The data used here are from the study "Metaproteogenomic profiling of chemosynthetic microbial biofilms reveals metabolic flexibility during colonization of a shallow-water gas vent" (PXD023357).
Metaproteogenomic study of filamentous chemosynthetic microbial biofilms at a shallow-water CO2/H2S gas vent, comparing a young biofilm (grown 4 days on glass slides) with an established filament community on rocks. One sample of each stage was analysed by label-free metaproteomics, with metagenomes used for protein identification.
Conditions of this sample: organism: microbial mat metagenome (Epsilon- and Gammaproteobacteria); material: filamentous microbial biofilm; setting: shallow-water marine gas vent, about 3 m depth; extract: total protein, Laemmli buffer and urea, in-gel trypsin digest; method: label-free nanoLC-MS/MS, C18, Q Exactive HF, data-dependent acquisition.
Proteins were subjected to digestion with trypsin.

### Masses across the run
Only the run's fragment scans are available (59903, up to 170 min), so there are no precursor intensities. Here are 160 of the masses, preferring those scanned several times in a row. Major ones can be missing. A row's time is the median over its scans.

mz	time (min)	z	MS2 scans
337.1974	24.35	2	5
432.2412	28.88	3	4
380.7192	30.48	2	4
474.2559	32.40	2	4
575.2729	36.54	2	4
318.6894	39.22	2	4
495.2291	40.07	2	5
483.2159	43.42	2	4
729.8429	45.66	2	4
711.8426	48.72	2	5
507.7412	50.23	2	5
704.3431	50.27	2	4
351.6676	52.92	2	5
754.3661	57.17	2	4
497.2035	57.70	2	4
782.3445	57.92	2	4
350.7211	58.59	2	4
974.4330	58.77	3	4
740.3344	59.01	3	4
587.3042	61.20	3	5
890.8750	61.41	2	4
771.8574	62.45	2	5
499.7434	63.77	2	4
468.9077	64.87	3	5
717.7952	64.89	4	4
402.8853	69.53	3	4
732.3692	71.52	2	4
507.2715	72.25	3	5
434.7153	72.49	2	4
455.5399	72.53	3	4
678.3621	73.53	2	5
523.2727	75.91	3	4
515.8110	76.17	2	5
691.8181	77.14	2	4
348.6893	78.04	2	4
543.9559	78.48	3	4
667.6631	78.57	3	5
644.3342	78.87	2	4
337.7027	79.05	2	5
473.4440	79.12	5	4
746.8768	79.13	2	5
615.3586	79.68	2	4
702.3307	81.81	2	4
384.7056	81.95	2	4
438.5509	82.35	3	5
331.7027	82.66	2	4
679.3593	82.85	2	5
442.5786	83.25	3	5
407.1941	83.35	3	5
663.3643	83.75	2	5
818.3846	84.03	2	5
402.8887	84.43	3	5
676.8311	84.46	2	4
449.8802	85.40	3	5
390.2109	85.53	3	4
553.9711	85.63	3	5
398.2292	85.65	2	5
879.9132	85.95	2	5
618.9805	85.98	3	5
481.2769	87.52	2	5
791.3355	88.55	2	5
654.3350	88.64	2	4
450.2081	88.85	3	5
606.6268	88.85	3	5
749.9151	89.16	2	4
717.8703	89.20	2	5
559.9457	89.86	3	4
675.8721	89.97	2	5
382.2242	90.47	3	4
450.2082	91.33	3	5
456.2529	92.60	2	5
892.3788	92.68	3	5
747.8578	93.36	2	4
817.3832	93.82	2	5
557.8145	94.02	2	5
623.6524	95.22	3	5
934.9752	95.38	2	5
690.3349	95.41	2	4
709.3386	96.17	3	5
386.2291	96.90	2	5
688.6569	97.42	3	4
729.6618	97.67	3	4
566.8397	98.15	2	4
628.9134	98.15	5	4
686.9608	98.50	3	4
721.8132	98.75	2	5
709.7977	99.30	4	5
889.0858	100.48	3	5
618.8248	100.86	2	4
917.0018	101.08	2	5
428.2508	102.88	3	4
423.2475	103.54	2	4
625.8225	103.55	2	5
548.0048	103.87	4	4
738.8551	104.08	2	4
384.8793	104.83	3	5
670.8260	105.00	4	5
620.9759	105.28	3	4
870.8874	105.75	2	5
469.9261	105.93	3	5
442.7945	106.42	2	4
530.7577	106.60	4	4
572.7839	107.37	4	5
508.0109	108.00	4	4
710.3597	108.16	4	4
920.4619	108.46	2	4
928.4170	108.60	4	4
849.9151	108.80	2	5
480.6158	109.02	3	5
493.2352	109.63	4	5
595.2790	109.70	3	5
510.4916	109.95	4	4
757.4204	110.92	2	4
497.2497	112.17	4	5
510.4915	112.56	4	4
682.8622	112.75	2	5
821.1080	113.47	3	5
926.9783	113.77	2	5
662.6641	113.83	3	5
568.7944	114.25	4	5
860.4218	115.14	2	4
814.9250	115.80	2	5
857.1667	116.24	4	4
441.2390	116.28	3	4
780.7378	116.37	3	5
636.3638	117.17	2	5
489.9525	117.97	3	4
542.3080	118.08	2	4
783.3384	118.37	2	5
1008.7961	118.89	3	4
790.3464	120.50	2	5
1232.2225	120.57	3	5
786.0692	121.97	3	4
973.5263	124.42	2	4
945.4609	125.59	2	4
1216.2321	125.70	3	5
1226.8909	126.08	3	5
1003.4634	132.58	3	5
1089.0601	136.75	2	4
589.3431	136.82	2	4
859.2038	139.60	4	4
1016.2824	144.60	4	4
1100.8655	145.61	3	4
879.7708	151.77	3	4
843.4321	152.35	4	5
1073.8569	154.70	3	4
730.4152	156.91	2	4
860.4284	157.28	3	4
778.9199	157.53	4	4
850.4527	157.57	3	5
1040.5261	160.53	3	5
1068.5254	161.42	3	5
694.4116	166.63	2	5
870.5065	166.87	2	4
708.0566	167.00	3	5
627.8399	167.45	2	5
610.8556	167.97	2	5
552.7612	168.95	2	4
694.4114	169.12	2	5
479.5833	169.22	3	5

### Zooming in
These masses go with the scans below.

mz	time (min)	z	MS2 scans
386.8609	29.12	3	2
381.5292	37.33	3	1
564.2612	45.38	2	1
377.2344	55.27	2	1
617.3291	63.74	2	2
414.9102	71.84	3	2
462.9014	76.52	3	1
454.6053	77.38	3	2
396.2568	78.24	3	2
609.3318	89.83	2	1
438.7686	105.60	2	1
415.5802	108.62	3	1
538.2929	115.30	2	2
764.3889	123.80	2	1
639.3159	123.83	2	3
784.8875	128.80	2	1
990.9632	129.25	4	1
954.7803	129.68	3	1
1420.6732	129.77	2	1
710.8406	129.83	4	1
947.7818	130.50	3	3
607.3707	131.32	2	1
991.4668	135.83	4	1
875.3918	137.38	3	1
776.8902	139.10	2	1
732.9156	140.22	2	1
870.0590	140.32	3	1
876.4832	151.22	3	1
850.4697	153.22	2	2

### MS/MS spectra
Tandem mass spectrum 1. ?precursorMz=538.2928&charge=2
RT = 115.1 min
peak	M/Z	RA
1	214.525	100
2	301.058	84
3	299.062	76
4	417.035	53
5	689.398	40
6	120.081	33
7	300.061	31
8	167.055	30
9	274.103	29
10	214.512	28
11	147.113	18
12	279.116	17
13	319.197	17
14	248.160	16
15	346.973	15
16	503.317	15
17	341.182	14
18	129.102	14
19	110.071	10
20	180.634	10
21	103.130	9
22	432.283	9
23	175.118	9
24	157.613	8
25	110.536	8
Fragment matches: y1-H2O (129.102); y1 (147.113); y2 (248.160); b3 (274.103); y3 (319.197); y4 (432.283); y5 (503.317); y6 (689.398)
Best candidate: GDTLWAIATK, very high

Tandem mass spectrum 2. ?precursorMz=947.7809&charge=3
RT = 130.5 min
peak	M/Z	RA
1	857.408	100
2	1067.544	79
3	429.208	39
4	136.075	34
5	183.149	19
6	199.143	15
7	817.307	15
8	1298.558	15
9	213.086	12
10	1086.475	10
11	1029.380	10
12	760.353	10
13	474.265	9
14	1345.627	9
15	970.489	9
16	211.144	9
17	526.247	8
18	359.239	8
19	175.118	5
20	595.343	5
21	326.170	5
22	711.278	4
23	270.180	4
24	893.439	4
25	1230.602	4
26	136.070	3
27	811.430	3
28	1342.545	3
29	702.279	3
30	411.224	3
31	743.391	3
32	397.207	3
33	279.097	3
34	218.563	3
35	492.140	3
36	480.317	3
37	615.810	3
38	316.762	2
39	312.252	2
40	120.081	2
Fragment matches: imm(Y) (136.075); y1 (175.118); int(PL-CO) (183.149); b2 (199.143); int(PL) (211.144); int(DP) (213.086); b3 (270.180); int(DY) (279.097); int(PLD) (326.170); y3 (359.239); int(APLD) (397.207); int(PDVV) (411.224); y8^2 (429.208); y4 (474.265); b5 (480.317); int(DTN(deam)C(cam)) (492.140); int(PDVVD) (526.247); b6 (595.343); y11^2 (615.810); y7 (760.353); y8 (857.408); y9 (970.489); y10 (1067.544); b10 (1086.475); y11 (1230.602); b12 (1298.558); y12 (1345.627)
Best candidate: VVAPLDTN(deam)C(cam)DPDVVDYPIPGNDDAIR, high

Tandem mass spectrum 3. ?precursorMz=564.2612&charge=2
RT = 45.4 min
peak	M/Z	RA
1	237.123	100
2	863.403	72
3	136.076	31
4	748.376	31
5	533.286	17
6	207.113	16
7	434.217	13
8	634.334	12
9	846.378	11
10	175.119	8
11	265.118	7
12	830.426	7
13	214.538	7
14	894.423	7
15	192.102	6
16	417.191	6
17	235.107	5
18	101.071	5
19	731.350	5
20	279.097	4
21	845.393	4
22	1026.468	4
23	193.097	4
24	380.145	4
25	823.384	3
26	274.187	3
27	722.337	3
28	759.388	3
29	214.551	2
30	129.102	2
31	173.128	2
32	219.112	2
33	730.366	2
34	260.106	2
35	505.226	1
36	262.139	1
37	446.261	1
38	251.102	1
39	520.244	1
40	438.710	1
Fragment matches: imm(Y) (136.076); y1 (175.119); a2 (237.123); int(YD-CO) (251.102); int(VC(cam)) (260.106); b2 (265.118); y2 (274.187); int(YD) (279.097); b3 (380.145); y3-NH3 (417.191); y3 (434.217); y8-NH3^2 (505.226); y4 (533.286); y5 (634.334); y6-H2O (730.366); y6-NH3 (731.350); y6 (748.376); y7-H2O (845.393); y7-NH3 (846.378); y7 (863.403); y8 (1026.468)
Best candidate: TYDNTVC(cam)VR, very high

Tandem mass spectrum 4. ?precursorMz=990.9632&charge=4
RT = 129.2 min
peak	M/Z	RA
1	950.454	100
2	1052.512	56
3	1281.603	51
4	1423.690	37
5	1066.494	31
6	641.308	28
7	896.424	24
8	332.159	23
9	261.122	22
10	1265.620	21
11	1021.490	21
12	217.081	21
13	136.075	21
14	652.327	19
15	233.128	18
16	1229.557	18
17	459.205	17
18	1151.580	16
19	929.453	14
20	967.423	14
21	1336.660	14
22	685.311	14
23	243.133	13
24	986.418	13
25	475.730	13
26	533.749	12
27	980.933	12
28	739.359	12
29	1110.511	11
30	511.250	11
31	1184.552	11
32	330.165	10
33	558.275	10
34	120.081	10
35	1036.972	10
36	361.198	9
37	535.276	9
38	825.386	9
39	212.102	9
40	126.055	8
Fragment matches: imm(F) (120.081); imm(Y) (136.075); int(PN) (212.102); int(TD) (217.081); int(PY-CO) (233.128); int(PY) (261.122); int(TDL) (330.165); int(PYA) (332.159); int(ETDL) (459.205); y9^2 (475.730); y10^2 (511.250); b9^2 (533.749); b4 (535.276); y12^2 (641.308); y6 (652.327); b12-H2O^2 (685.311); y7 (739.359); y9 (950.454); b8 (967.423); y10 (1021.490); b18^2 (1036.972); b9 (1066.494); b19^2 (1110.511); y11 (1184.552); b10 (1229.557); y12 (1281.603)
Best candidate: FHHISTDEVYGTLNETDLFTEETPYAPNSPYSASK, high

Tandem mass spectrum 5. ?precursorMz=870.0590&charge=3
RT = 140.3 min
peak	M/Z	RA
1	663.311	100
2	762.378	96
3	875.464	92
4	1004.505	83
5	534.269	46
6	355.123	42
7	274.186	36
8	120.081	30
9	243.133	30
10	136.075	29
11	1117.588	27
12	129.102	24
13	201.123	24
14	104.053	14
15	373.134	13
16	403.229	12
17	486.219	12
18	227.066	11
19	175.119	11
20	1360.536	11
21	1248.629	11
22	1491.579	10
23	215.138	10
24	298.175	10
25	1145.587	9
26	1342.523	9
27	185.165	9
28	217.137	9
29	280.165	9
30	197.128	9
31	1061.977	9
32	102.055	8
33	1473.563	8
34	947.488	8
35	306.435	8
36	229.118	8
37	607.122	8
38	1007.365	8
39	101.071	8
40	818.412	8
Fragment matches: imm(Q) (101.071); a1 (102.055); imm(M) (104.053); y1 (175.119); int(LD-CO) (201.123); int(LE-CO) (215.138); b2-H2O (227.066); int(LD) (229.118); int(LE) (243.133); y2 (274.186); b3-H2O (355.123); b3 (373.134); y3 (403.229); b4 (486.219); y4 (534.269); y5 (663.311); y6 (762.378); y7 (875.464); y8 (1004.505); y17^2 (1061.977); y9 (1117.588); y10 (1248.629); b11-H2O (1342.523); b11 (1360.536); b12-H2O (1473.563); b12 (1491.579)
Best candidate: EDQLDEEDKEEMLELVEMEVR, very high

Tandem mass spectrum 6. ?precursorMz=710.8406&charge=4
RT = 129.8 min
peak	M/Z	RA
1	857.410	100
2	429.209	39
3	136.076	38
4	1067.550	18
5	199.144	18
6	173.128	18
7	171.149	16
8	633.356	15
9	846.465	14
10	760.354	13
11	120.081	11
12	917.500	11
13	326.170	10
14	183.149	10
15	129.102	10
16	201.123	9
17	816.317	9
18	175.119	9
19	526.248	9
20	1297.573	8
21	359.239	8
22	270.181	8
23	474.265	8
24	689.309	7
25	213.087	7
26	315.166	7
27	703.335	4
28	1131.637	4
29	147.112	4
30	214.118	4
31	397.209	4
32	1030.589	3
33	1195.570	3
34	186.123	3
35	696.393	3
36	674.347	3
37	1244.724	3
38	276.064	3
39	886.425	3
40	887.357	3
Relative to scan 2, the neutral mass is about 0.99 Da lighter. The peaks in common include that scan's b3, y1, y3, y4, y7, y8, y8^2 and y10. Shifted by that mass: scan 2's b12 to 1297.573.
Fragment matches: imm(Y) (136.076); a2 (171.149); y1 (175.119); b2 (199.144); int(DP) (213.087); b3 (270.181); int(C(cam)D) (276.064); int(PLD) (326.170); y3 (359.239); int(APLD) (397.209); y8^2 (429.209); y4 (474.265); int(PDVVD) (526.248); int(PDVVDY) (689.309); b7 (696.393); y6 (703.335); y7 (760.354); y8 (857.410); y10 (1067.550); b12 (1297.573)
Best candidate: VVAPLDTNC(cam)DPDVVDYPIPGNDDAIR, high

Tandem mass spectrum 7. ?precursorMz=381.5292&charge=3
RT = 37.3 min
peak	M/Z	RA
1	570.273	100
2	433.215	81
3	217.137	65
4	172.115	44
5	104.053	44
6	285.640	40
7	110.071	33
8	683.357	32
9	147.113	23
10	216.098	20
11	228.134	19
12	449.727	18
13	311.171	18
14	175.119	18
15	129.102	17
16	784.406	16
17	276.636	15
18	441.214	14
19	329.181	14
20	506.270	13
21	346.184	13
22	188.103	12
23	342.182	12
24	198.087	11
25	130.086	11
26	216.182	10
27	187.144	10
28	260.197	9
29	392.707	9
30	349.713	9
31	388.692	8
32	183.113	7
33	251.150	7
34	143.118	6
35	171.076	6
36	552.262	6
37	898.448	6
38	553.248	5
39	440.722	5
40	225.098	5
Fragment matches: imm(M) (104.053); imm(H) (110.071); y1 (175.119); int(NT-CO) (188.103); int(NT-H2O) (198.087); int(NT) (216.098); a2 (217.137); int(HS) (225.098); int(LN) (228.134); int(LH) (251.150); y5-H2O^2 (276.636); y5^2 (285.640); int(LNT-H2O) (311.171); int(LNT) (329.181); y6^2 (342.182); y3 (346.184); y7^2 (392.707); y4 (433.215); y8-H2O^2 (440.722); y8-NH3^2 (441.214); y8^2 (449.727); y9^2 (506.270); y5-H2O (552.262); y5-NH3 (553.248); y5 (570.273); y6 (683.357); y7 (784.406); y8 (898.448)
Best candidate: MLNTLHSGNR, very high

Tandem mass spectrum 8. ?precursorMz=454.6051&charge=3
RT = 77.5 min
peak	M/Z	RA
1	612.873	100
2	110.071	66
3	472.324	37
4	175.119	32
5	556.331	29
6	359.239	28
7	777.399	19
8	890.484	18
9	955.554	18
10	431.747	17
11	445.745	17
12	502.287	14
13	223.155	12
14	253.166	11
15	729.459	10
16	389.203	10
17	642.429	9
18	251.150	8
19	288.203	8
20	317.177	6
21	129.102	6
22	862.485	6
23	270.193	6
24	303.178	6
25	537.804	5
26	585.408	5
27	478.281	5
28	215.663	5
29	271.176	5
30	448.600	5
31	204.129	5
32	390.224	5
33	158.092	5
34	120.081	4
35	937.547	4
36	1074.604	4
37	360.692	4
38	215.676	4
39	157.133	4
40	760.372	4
Fragment matches: imm(H) (110.071); y1-NH3 (158.092); y1 (175.119); b3^2 (204.129); a2 (223.155); b2 (251.150); y2-H2O (270.193); y2-NH3 (271.176); y2 (288.203); b5^2 (317.177); y3 (359.239); b6^2 (360.692); b7^2 (389.203); b3-NH3 (390.224); b8^2 (445.745); parent-H2O^3 (448.600); y4 (472.324); y9^2 (478.281); b9^2 (502.287); b10^2 (537.804); y10^2 (556.331); y5 (585.408); y11^2 (612.873); y6 (642.429); y7 (729.459); b7-NH3 (760.372); b7 (777.399); a8 (862.485); b8 (890.484); y9-H2O (937.547); y9 (955.554); b10 (1074.604)
Best candidate: HLRPESGLLALR, low; HLRPESGLLAIR, low

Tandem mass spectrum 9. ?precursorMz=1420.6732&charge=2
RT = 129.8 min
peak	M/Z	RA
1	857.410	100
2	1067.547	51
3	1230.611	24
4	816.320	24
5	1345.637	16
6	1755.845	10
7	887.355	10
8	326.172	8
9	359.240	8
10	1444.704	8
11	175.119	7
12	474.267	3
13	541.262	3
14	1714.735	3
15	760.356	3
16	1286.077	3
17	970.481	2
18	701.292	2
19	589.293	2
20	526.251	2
The same neutral mass as scan 6, at another charge and at about the same time. Shared peaks include that scan's y1, y3, y4, y7, y8 and y10.
Fragment matches: y1 (175.119); int(PLD) (326.172); y3 (359.240); y4 (474.267); int(PDVVD) (526.251); int(PLDTN) (541.262); y5 (589.293); int(PLDTNC(cam)) (701.292); y7 (760.356); y8 (857.410); y10 (1067.547); y11 (1230.611); y23^2 (1286.077); y12 (1345.637); y13 (1444.704); y16 (1755.845)
Best candidate: VVAPLDTNC(cam)DPDVVDYPIPGNDDAIR, very high

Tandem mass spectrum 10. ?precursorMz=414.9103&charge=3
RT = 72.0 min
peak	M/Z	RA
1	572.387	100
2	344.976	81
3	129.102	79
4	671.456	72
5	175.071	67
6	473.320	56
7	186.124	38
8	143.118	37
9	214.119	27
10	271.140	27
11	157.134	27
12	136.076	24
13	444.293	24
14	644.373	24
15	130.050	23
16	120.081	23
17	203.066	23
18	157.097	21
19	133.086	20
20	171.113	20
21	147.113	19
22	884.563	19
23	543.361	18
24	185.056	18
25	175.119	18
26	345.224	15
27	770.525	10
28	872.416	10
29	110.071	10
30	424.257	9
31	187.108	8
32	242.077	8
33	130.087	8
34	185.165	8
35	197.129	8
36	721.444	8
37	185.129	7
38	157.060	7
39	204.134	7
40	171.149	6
Fragment matches: y1-H2O (129.102); y1-NH3 (130.087); y1 (147.113); a2 (175.071); b2-H2O (185.056); b2 (203.066); b3-H2O (242.077); int(GVN) (271.140); y4 (473.320); y5 (572.387); y6 (671.456); y7 (770.525); y8 (884.563)
Best candidate: DSGVNVVVGLRK, very high

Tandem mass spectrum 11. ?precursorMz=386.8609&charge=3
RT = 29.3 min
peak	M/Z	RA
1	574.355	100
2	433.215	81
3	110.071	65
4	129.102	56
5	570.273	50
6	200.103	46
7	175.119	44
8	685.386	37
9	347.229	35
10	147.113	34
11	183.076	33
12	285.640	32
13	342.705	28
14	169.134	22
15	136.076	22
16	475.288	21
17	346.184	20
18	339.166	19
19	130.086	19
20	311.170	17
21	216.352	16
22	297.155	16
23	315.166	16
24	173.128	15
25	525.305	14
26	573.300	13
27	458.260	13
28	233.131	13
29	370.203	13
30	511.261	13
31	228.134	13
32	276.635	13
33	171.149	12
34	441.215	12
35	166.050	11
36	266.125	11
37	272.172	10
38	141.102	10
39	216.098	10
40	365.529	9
Relative to scan 7, the neutral mass is about 16.00 Da heavier. Recurring here: that scan's y1, y3, y4, y5 and y5^2.
Fragment matches: imm(H) (110.071); y1 (175.119); a2 (233.131); y5-H2O^2 (276.635); y5^2 (285.640); b3-CH4SO (311.170); y3 (346.184); parent-CH4SO^3 (365.529); y4 (433.215); y8-NH3^2 (441.215); b5-CH4SO (525.305); y5 (570.273)
Best candidate: M(ox)LNTLHSGNR, high

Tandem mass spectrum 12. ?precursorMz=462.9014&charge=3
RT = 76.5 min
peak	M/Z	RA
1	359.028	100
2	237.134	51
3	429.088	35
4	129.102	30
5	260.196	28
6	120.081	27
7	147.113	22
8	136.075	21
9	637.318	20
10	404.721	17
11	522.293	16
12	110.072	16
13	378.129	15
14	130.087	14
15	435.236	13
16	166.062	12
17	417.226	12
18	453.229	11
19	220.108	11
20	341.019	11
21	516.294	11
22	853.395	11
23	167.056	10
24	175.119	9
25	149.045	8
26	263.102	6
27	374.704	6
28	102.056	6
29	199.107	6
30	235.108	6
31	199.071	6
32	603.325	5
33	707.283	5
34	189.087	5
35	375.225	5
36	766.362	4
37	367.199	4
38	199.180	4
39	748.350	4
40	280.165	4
Fragment matches: imm(E) (102.056); imm(H) (110.072); imm(F) (120.081); y1-H2O (129.102); y1-NH3 (130.087); y1 (147.113); int(PT) (199.107); int(DF-CO) (235.108); b2 (237.134); y2 (260.196); int(DF) (263.102); y3 (375.225); int(DFD) (378.129); b4-H2O (417.226); b4 (435.236); b5-H2O (516.294); y4 (522.293); b6-H2O (603.325); y5 (637.318); y6-H2O (748.350); y6 (766.362); y7 (853.395)
Best candidate: VHPTVSEDFDLK, very high

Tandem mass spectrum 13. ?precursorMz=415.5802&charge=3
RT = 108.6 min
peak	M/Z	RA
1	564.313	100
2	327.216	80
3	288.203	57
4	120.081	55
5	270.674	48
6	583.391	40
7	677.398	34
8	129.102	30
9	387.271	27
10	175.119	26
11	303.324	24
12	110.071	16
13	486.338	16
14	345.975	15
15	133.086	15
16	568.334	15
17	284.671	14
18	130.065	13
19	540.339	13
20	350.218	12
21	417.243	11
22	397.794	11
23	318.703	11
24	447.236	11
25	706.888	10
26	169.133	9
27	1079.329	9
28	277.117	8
Fragment matches: imm(F) (120.081); y1 (175.119); int(FE) (277.117); b4^2 (284.671); y2 (288.203); y3 (417.243); int(WIF) (447.236); a4 (540.339); y4 (564.313); b4 (568.334); y5 (677.398)
Best candidate: RKPWIFELR, very high

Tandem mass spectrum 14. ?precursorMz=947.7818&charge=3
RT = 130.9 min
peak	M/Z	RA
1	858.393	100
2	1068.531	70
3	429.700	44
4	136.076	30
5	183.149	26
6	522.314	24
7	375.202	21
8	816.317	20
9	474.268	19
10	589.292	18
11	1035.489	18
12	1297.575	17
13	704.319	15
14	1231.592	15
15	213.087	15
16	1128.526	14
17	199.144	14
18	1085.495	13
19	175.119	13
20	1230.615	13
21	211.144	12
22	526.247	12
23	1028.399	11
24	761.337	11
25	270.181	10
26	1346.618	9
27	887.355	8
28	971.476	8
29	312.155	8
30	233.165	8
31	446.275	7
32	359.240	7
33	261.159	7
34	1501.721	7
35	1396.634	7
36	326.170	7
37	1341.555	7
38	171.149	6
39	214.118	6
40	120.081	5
Same precursor as scan 2 and at about the same time. A modification may sit on another residue here, which would move the fragments between the two sites. The peaks in common include that scan's b2, b3, y1, y3 and y4.
Fragment matches: imm(Y) (136.076); a2 (171.149); y1 (175.119); int(PL-CO) (183.149); b2 (199.144); int(PL) (211.144); int(DP) (213.087); b3 (270.181); int(PDV) (312.155); int(PLD) (326.170); y3 (359.240); y8^2 (429.700); y4 (474.268); int(PDVVD) (526.247); y5 (589.292); y6 (704.319); y7 (761.337); y8 (858.393); y9 (971.476); y10 (1068.531); b10 (1085.495); y11 (1231.592); b12 (1297.575); y12 (1346.618); b13 (1396.634)
Best candidate: VVAPLDTNC(cam)DPDVVDYPIPGN(deam)DDAIR, very high

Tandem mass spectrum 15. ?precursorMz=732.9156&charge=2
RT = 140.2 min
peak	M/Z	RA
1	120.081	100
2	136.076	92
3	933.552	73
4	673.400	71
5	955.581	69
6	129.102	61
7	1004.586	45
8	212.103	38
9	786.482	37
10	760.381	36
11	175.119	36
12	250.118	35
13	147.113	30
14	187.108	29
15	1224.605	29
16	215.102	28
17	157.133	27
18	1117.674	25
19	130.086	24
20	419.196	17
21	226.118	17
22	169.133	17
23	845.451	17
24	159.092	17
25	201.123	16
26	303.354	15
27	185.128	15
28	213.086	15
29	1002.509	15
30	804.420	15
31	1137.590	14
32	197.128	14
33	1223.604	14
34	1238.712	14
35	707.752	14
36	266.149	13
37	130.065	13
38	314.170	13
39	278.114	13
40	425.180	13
Fragment matches: imm(F) (120.081); y1 (175.119); b2 (201.123); int(SM(ox)LA) (419.196); y6 (673.400); y7 (786.482); y8 (933.552); y9 (1004.586); y10 (1117.674)
Best candidate: ISM(ox)LAFLGQIVTR, very high

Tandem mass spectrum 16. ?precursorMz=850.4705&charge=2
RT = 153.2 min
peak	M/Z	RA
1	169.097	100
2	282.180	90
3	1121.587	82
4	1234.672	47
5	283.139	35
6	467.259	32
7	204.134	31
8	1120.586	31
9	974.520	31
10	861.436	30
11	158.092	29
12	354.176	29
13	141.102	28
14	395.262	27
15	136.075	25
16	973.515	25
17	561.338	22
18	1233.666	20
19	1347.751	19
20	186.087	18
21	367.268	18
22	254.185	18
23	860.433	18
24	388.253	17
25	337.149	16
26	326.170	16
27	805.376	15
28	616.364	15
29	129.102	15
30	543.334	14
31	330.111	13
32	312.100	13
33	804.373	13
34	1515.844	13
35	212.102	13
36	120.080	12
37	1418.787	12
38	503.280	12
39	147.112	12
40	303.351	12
Fragment matches: imm(F) (120.080); y1-H2O (129.102); y1 (147.112); a2 (158.092); b2 (186.087); y2 (204.134); int(PAI) (282.180); b3 (283.139); b4-NH3 (337.149); b4 (354.176); y4 (388.253); int(PAII) (395.262); b5 (467.259); y5 (503.280); y6 (616.364); y8 (860.433); y9 (973.515); y9 13C (974.520); y10 (1120.586); y11 (1233.666)
Best candidate: NAPAIIFIDEIDAIGK, very high

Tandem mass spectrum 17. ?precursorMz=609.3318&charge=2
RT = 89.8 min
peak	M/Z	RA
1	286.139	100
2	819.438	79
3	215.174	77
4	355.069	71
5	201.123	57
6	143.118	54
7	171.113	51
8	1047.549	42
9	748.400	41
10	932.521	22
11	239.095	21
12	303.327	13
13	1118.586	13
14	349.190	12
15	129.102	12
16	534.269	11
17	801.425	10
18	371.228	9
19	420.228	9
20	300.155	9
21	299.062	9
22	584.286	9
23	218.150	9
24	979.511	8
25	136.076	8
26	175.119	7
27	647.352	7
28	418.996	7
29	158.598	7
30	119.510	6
Fragment matches: y1-H2O (129.102); a2 (143.118); b2 (171.113); y2-NH3 (201.123); y2 (218.150); b3 (286.139); int(ADI) (300.155); y3 (349.190); y4 (420.228); y5 (534.269); y6 (647.352); y7 (748.400); y8-H2O (801.425); y8 (819.438); y9 (932.521); y10 (1047.549); y11 (1118.586)
Best candidate: VADIATINAMAK, very high

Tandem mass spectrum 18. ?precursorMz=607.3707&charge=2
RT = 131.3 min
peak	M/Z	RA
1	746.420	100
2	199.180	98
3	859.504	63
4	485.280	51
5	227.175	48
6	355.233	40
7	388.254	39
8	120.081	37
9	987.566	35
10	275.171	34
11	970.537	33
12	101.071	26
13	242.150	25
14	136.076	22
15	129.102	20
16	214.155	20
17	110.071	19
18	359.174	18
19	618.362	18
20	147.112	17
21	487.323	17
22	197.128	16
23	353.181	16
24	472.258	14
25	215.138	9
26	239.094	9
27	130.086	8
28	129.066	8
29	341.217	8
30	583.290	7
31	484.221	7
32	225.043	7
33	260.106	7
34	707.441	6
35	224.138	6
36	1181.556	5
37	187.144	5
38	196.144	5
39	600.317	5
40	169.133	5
Fragment matches: imm(Q) (101.071); int(GA) (129.066); y1-H2O (129.102); y1-NH3 (130.086); y1 (147.112); a2 (199.180); int(IQ-CO) (214.155); b2 (227.175); int(IQ) (242.150); int(GAM) (260.106); y3 (275.171); int(VIGA) (341.217); b3 (355.233); int(GAMV) (359.174); y4 (388.254); y5 (487.323); y6 (618.362); y8 (746.420); y9 (859.504); y10-NH3 (970.537); y10 (987.566)
Best candidate: IIQIGAMVIGAK, very high

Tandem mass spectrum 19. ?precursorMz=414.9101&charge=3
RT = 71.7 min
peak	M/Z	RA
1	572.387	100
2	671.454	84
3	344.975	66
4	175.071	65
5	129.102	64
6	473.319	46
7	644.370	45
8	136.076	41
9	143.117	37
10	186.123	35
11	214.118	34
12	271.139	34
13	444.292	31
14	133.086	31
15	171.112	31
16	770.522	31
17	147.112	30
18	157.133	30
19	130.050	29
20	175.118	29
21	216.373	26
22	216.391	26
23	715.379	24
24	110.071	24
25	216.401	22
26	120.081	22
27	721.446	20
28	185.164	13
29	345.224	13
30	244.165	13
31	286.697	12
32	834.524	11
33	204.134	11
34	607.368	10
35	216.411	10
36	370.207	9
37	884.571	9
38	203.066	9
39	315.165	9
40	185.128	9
Same precursor as scan 10 and at about the same time. Shared peaks include that scan's b2, y1, y4, y5, y6, y7 and y8.
Fragment matches: y1-H2O (129.102); y1 (147.112); a2 (175.071); b2 (203.066); int(GVN) (271.139); y5^2 (286.697); int(GVNV) (370.207); y4 (473.319); y5 (572.387); y6 (671.454); y7 (770.522); y8 (884.571)
Best candidate: DSGVNVVVGLRK, very high

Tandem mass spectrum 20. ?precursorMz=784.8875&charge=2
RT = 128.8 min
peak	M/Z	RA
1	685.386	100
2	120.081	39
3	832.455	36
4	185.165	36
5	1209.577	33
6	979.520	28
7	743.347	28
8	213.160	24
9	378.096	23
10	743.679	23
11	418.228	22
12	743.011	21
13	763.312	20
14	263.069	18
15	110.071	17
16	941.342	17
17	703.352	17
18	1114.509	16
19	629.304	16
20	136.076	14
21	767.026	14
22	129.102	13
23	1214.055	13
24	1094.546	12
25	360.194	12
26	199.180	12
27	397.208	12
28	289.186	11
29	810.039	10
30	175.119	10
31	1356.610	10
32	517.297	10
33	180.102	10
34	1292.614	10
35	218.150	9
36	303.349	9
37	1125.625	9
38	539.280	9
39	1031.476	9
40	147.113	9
Fragment matches: imm(F) (120.081); y1-H2O (129.102); y1 (147.113); a2 (185.165); b2 (213.160); y2 (218.150); int(M(ox)D) (263.069); y3 (289.186); b3 (360.194); int(M(ox)DD) (378.096); int(PAVE) (397.208); y4 (418.228); y5 (517.297); int(PAVEAA) (539.280); y7 (685.386); y8 (832.455); y9 (979.520); y10 (1094.546); y11 (1209.577); y12-CH4SO (1292.614); y12 (1356.610)
Best candidate: VLM(ox)DDFFPAVEAAK, very high

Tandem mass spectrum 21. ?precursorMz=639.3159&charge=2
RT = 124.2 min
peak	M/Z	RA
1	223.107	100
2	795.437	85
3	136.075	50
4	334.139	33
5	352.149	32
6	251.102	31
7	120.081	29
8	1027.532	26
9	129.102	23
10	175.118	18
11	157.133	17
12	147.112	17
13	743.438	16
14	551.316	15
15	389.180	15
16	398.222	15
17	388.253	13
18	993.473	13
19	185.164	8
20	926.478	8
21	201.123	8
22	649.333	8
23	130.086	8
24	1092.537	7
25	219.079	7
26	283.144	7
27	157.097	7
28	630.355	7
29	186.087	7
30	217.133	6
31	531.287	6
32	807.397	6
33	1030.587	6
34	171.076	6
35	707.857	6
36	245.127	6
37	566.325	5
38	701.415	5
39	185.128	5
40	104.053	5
Fragment matches: imm(M) (104.053); imm(F) (120.081); y1-H2O (129.102); y1-NH3 (130.086); imm(Y) (136.075); y1 (147.112); int(PF-CO) (217.133); a2 (223.107); int(PF) (245.127); b2 (251.102); b3-H2O (334.139); b3 (352.149); y4 (388.253); y7^2 (398.222); y5 (551.316); int(PFYAGI) (649.333); y7 (795.437); y8 (926.478); y9 (1027.532)
Best candidate: SYTMPFYAGIK, very high

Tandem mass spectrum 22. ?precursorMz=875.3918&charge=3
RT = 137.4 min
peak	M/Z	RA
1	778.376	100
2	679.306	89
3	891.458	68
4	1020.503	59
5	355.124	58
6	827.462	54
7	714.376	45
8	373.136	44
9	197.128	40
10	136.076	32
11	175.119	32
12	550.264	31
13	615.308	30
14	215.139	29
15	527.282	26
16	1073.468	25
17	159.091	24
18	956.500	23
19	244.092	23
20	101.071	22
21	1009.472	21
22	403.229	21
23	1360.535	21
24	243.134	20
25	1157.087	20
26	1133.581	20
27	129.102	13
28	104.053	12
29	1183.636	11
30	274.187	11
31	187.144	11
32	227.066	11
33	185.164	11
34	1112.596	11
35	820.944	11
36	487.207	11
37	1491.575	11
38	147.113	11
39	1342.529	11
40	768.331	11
Relative to scan 5, the neutral mass is about 16.00 Da heavier. Shared peaks include scan 5's b3, b11, b12, y1, y2 and y3. Shifted by that mass: scan 5's y4 to 550.264, y5 to 679.306, y6 to 778.376, y7 to 891.458, y8 to 1020.503.
Fragment matches: imm(Q) (101.071); imm(M) (104.053); y1 (175.119); int(LE-CO) (215.139); b2-H2O (227.066); int(LE) (243.134); int(DQ) (244.092); y2 (274.187); b3-H2O (355.124); b3 (373.136); y3 (403.229); y4 (550.264); y5-CH4SO (615.308); y5 (679.306); y6-CH4SO (714.376); y6 (778.376); y7-CH4SO (827.462); y7 (891.458); y8-CH4SO (956.500); y8 (1020.503); y9 (1133.581); b11-H2O (1342.529); b11 (1360.535); b12 (1491.575)
Best candidate: EDQLDEEDKEEMLELVEM(ox)EVR, very high

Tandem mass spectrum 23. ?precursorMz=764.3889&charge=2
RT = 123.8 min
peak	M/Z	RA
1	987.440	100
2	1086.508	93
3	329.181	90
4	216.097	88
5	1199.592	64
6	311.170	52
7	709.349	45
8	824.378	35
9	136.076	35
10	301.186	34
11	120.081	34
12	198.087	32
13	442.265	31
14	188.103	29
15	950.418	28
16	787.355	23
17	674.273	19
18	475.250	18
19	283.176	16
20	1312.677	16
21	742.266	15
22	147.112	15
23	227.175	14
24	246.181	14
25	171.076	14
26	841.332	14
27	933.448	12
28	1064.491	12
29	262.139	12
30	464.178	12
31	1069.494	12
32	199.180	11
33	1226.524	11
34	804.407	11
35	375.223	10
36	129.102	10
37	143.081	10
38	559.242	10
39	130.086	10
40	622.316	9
Fragment matches: imm(F) (120.081); y1-H2O (129.102); y1-NH3 (130.086); imm(Y) (136.076); y1 (147.112); a2 (188.103); b2-H2O (198.087); int(LL-CO) (199.180); b2 (216.097); int(LL) (227.175); y2 (246.181); a3 (301.186); b3-H2O (311.170); b3 (329.181); b4 (442.265); int(DSFN) (464.178); y4 (475.250); y5 (622.316); y6 (709.349); y7 (824.378); y8 (987.440); y9 (1086.508); y10 (1199.592); y11 (1312.677)
Best candidate: NTLLVYDSFNDVK, very high

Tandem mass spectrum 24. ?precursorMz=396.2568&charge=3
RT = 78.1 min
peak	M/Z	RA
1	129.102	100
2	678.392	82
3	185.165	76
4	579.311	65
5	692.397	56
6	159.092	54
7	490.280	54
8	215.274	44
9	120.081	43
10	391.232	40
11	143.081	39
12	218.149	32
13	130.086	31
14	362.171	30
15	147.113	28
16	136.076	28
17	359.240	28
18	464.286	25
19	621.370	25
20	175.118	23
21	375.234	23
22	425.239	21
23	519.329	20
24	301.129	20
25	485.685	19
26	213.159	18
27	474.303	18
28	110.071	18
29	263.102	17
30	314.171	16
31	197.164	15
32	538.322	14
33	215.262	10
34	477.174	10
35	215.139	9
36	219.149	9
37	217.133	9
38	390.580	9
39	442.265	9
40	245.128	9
Fragment matches: imm(F) (120.081); y1-H2O (129.102); y1-NH3 (130.086); y1 (147.113); int(IEA) (314.171); parent-NH3^3 (390.580); y3 (391.232); b4-NH3 (425.239); b4 (442.265); y8-H2O^2 (464.286); y4 (519.329); b5-NH3 (538.322)
Best candidate: KIEAIIKPFK, high

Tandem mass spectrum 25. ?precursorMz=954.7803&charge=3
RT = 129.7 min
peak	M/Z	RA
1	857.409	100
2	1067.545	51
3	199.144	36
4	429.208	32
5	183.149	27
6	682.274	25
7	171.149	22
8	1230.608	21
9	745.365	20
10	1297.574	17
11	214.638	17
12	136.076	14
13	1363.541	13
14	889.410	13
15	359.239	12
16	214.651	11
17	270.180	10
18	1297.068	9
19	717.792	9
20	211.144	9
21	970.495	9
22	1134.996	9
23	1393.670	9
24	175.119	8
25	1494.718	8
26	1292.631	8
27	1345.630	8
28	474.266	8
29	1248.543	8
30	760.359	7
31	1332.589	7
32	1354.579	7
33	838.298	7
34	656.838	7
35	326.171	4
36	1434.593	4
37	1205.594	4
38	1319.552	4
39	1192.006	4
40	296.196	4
Relative to scan 6, the neutral mass is about 21.99 Da heavier. The peaks in common include scan 6's b3, y1, y3, y4, y7, y8, y8^2 and y10. Moved by the same mass: scan 6's b12 to 1319.552.
Fragment matches: imm(Y) (136.076); a2 (171.149); y1 (175.119); int(PL-CO) (183.149); b2 (199.144); int(PL) (211.144); b3 (270.180); int(PLD) (326.171); y3 (359.239); y8^2 (429.208); y4 (474.266); y7 (760.359); y8 (857.409); y9 (970.495); y10 (1067.545); y21^2 (1192.006); y11 (1230.608); y22^2 (1248.543); y23^2 (1297.068); y23^2 13C (1297.574); b12 (1319.552); y24^2 (1332.589); y12 (1345.630)
Best candidate: VVAPLDTNC(cam)DPDVVDYPIPGNDDAIR plus a sodium ion in place of a proton (+21.982 Da), site not determined, high

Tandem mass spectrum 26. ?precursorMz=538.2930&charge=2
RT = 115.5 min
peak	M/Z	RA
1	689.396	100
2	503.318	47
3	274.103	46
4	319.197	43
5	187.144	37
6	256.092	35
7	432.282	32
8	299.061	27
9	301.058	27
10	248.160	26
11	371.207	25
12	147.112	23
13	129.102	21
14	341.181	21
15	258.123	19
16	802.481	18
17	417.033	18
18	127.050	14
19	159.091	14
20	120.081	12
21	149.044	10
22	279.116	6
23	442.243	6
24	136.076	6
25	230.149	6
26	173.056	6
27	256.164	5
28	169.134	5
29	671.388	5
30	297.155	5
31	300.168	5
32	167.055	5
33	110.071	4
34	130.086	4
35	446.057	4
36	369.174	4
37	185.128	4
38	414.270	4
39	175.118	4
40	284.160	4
The same precursor as scan 1 and at about the same time. Recurring here: scan 1's b3, y1, y2, y3, y4, y5 and y6.
Fragment matches: y1-H2O (129.102); y1-NH3 (130.086); y1 (147.112); imm(W) (159.091); b2 (173.056); int(AI) (185.128); y2-H2O (230.149); y2 (248.160); b3-H2O (256.092); int(AIA) (256.164); int(WA) (258.123); b3 (274.103); int(LW) (300.168); y3 (319.197); b4-H2O (369.174); int(LWA) (371.207); y4-H2O (414.270); y4 (432.282); int(WAIA) (442.243); y5 (503.318); y6-H2O (671.388); y6 (689.396); y7 (802.481)
Best candidate: GDTLWAIATK, very high

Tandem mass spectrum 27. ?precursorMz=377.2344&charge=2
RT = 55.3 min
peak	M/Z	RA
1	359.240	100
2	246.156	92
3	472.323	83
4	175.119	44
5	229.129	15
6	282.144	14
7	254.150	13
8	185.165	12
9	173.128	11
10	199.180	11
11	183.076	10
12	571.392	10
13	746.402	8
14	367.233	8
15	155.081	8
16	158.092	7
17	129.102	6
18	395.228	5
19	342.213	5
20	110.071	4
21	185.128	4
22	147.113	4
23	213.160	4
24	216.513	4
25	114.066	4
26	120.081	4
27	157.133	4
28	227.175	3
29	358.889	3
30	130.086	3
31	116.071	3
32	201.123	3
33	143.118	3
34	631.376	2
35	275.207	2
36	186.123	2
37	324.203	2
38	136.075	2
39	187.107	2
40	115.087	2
Fragment matches: a2 (155.081); int(LA-CO) (157.133); y1-NH3 (158.092); y1 (175.119); b2 (183.076); int(LA) (185.128); int(VL-CO) (185.165); int(LL-CO) (199.180); int(VL) (213.160); int(LL) (227.175); y2-NH3 (229.129); y2 (246.156); a3 (254.150); b3 (282.144); y3-NH3 (342.213); y3 (359.240); a4 (367.233); b4 (395.228); y4 (472.323); y5 (571.392)
Best candidate: (pyro)-QAVLLAR, low; (pyro)-QAVLIAR, low

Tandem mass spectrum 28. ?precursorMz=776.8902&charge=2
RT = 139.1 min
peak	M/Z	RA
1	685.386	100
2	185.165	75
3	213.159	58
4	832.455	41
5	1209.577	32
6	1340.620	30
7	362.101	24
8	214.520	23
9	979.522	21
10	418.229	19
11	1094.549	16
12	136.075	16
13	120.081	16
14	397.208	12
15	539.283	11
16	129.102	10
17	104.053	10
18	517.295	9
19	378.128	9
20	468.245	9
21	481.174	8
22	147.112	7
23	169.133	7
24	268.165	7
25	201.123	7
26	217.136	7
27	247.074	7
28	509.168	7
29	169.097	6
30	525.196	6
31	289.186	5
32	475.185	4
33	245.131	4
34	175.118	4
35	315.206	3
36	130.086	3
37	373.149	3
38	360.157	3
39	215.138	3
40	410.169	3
Against scan 20, the neutral mass is about 15.99 Da lighter. Shared peaks include scan 20's y3, y4, y5, y7, y8, y9, y10 and y11. Moved by the same mass: that scan's y12 to 1340.620.
Fragment matches: imm(M) (104.053); imm(F) (120.081); y1-H2O (129.102); y1-NH3 (130.086); y1 (147.112); int(PA) (169.097); a2 (185.165); y2-NH3 (201.123); b2 (213.159); int(LM-CO) (217.136); int(LM) (245.131); int(MD) (247.074); int(PAV) (268.165); y3 (289.186); int(LMD) (360.157); int(MDD) (362.101); int(DDF) (378.128); int(PAVE) (397.208); int(DFF) (410.169); y4 (418.229); int(PAVEA) (468.245); int(LMDD) (475.185); int(MDDF) (509.168); y5 (517.295); int(DDFF) (525.196); int(PAVEAA) (539.283); y7 (685.386); y8 (832.455); y9 (979.522); y10 (1094.549); y11 (1209.577); y12 (1340.620)
Best candidate: VLMDDFFPAVEAAK, very high

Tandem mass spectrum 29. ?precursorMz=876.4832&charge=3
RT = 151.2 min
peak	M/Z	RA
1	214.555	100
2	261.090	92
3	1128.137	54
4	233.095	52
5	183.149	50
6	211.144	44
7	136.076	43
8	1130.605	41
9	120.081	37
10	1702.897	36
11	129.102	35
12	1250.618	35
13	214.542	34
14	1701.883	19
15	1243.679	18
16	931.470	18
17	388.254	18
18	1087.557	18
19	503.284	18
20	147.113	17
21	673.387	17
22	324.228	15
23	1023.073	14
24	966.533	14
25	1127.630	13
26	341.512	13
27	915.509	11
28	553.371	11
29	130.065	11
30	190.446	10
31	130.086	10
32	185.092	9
Fragment matches: y1-H2O (129.102); y1-NH3 (130.086); imm(Y) (136.076); y1 (147.113); int(LP-CO) (183.149); int(LP) (211.144); a2 (233.095); b2 (261.090); int(LPI) (324.228); y4 (388.254); y5 (503.284); int(PILTK) (553.371); y7 (673.387); y17^2 (915.509); y9 (931.470); y11 (1087.557); y21^2 (1127.630); y12 (1250.618); y16 (1701.883); y16 13C (1702.897)
Best candidate: EMLPILTKPLIQYGVEEAVDAGIK, high

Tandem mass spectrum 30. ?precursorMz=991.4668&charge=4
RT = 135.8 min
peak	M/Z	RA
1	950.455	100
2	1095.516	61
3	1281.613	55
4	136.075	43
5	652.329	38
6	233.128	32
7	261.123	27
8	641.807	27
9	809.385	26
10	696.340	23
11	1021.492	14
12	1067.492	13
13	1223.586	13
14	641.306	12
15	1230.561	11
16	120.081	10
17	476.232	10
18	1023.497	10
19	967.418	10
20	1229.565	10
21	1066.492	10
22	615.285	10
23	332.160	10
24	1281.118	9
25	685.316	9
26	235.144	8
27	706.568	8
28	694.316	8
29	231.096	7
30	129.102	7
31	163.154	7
Fragment matches: imm(F) (120.081); y1-H2O (129.102); imm(Y) (136.075); int(ET) (231.096); int(PY-CO) (233.128); int(PY) (261.123); int(PYA) (332.160); b10^2 (615.285); y12^2 (641.306); y12^2 13C (641.807); y6 (652.329); b12-H2O^2 (685.316); b12^2 (694.316); y9 (950.455); b8 (967.418); y10 (1021.492); b9 (1066.492); b9 13C (1067.492); b10 (1229.565); b10 13C (1230.561); y12 (1281.613)
Best candidate: FHHISTDEVYGTLN(deam)ETDLFTEKTPYAPNSPYSASK selected as M+2, low

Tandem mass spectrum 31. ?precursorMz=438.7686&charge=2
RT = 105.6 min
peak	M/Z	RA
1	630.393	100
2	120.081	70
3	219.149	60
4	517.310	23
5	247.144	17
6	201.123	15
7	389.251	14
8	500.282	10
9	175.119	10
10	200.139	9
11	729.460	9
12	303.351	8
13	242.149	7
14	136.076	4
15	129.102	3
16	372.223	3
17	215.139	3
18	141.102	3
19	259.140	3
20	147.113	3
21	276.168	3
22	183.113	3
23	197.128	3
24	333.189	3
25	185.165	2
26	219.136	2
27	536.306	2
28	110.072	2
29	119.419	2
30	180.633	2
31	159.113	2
Fragment matches: imm(F) (120.081); y1 (175.119); int(LT-H2O) (197.128); int(LT) (215.139); a2 (219.149); int(LQ) (242.149); b2 (247.144); y2-NH3 (259.140); y2 (276.168); y3-NH3 (372.223); y3 (389.251); y4-NH3 (500.282); y4 (517.310); y5 (630.393); y6 (729.460)
Best candidate: FVLQLTR, very high

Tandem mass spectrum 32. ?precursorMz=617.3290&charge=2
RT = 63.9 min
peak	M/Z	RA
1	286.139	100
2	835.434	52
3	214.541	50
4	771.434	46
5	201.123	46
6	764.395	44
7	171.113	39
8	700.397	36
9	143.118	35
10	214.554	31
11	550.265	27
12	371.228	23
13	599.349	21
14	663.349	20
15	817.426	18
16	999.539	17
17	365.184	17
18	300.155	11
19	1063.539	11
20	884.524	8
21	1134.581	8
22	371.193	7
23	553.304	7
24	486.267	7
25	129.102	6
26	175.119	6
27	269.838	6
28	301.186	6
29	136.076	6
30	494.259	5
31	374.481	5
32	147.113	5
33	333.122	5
Against scan 17, the neutral mass is about 15.99 Da heavier. The peaks in common include that scan's b2 and b3. Moved by the same mass: scan 17's y3 to 365.184, y5 to 550.265, y6 to 663.349, y7 to 764.395, y8 to 835.434.
Fragment matches: y1-H2O (129.102); a2 (143.118); y1 (147.113); b2 (171.113); y2-NH3 (201.123); b3 (286.139); int(ADI) (300.155); y3-CH4SO (301.186); int(NAM(ox)) (333.122); y3 (365.184); int(ADIA) (371.193); y5-CH4SO (486.267); y5 (550.265); y6-CH4SO (599.349); y6 (663.349); y7-CH4SO (700.397); y7 (764.395); y8-CH4SO (771.434); y8-H2O (817.426); y8 (835.434); y9-CH4SO (884.524); y10-CH4SO (999.539); y10 (1063.539); y11 (1134.581)
Best candidate: VADIATINAM(ox)AK, very high

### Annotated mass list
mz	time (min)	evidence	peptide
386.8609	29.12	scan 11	M(ox)LNTLHSGNR
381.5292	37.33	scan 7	MLNTLHSGNR
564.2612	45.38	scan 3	TYDNTVC(cam)VR
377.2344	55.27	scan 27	(pyro)-QAVLLAR (I or L uncertain)
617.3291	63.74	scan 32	VADIATINAM(ox)AK
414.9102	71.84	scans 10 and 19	DSGVNVVVGLRK
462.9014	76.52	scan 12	VHPTVSEDFDLK
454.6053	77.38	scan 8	HLRPESGLLALR (I or L uncertain)
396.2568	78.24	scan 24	KIEAIIKPFK
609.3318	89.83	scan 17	VADIATINAMAK
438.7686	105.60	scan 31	FVLQLTR
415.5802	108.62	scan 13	RKPWIFELR
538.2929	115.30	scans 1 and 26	GDTLWAIATK
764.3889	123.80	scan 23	NTLLVYDSFNDVK
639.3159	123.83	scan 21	SYTMPFYAGIK
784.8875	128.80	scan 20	VLM(ox)DDFFPAVEAAK
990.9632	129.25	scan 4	FHHISTDEVYGTLNETDLFTEETPYAPNSPYSASK
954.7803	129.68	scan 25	VVAPLDTNC(cam)DPDVVDYPIPGNDDAIR and a sodium ion in place of a proton (+21.982 Da), position not fixed by the fragments
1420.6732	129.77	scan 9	VVAPLDTNC(cam)DPDVVDYPIPGNDDAIR
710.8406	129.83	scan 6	VVAPLDTNC(cam)DPDVVDYPIPGNDDAIR
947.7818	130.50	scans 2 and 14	VVAPLDTNC(cam)DPDVVDYPIPGN(deam)DDAIR
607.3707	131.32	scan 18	IIQIGAMVIGAK
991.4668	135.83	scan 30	FHHISTDEVYGTLN(deam)ETDLFTEKTPYAPNSPYSASK selected as M+2 (uncertain)
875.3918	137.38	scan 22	EDQLDEEDKEEMLELVEM(ox)EVR
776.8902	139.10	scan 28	VLMDDFFPAVEAAK
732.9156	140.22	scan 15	ISM(ox)LAFLGQIVTR
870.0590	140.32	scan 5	EDQLDEEDKEEMLELVEMEVR
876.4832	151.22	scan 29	EMLPILTKPLIQYGVEEAVDAGIK
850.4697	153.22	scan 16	NAPAIIFIDEIDAIGK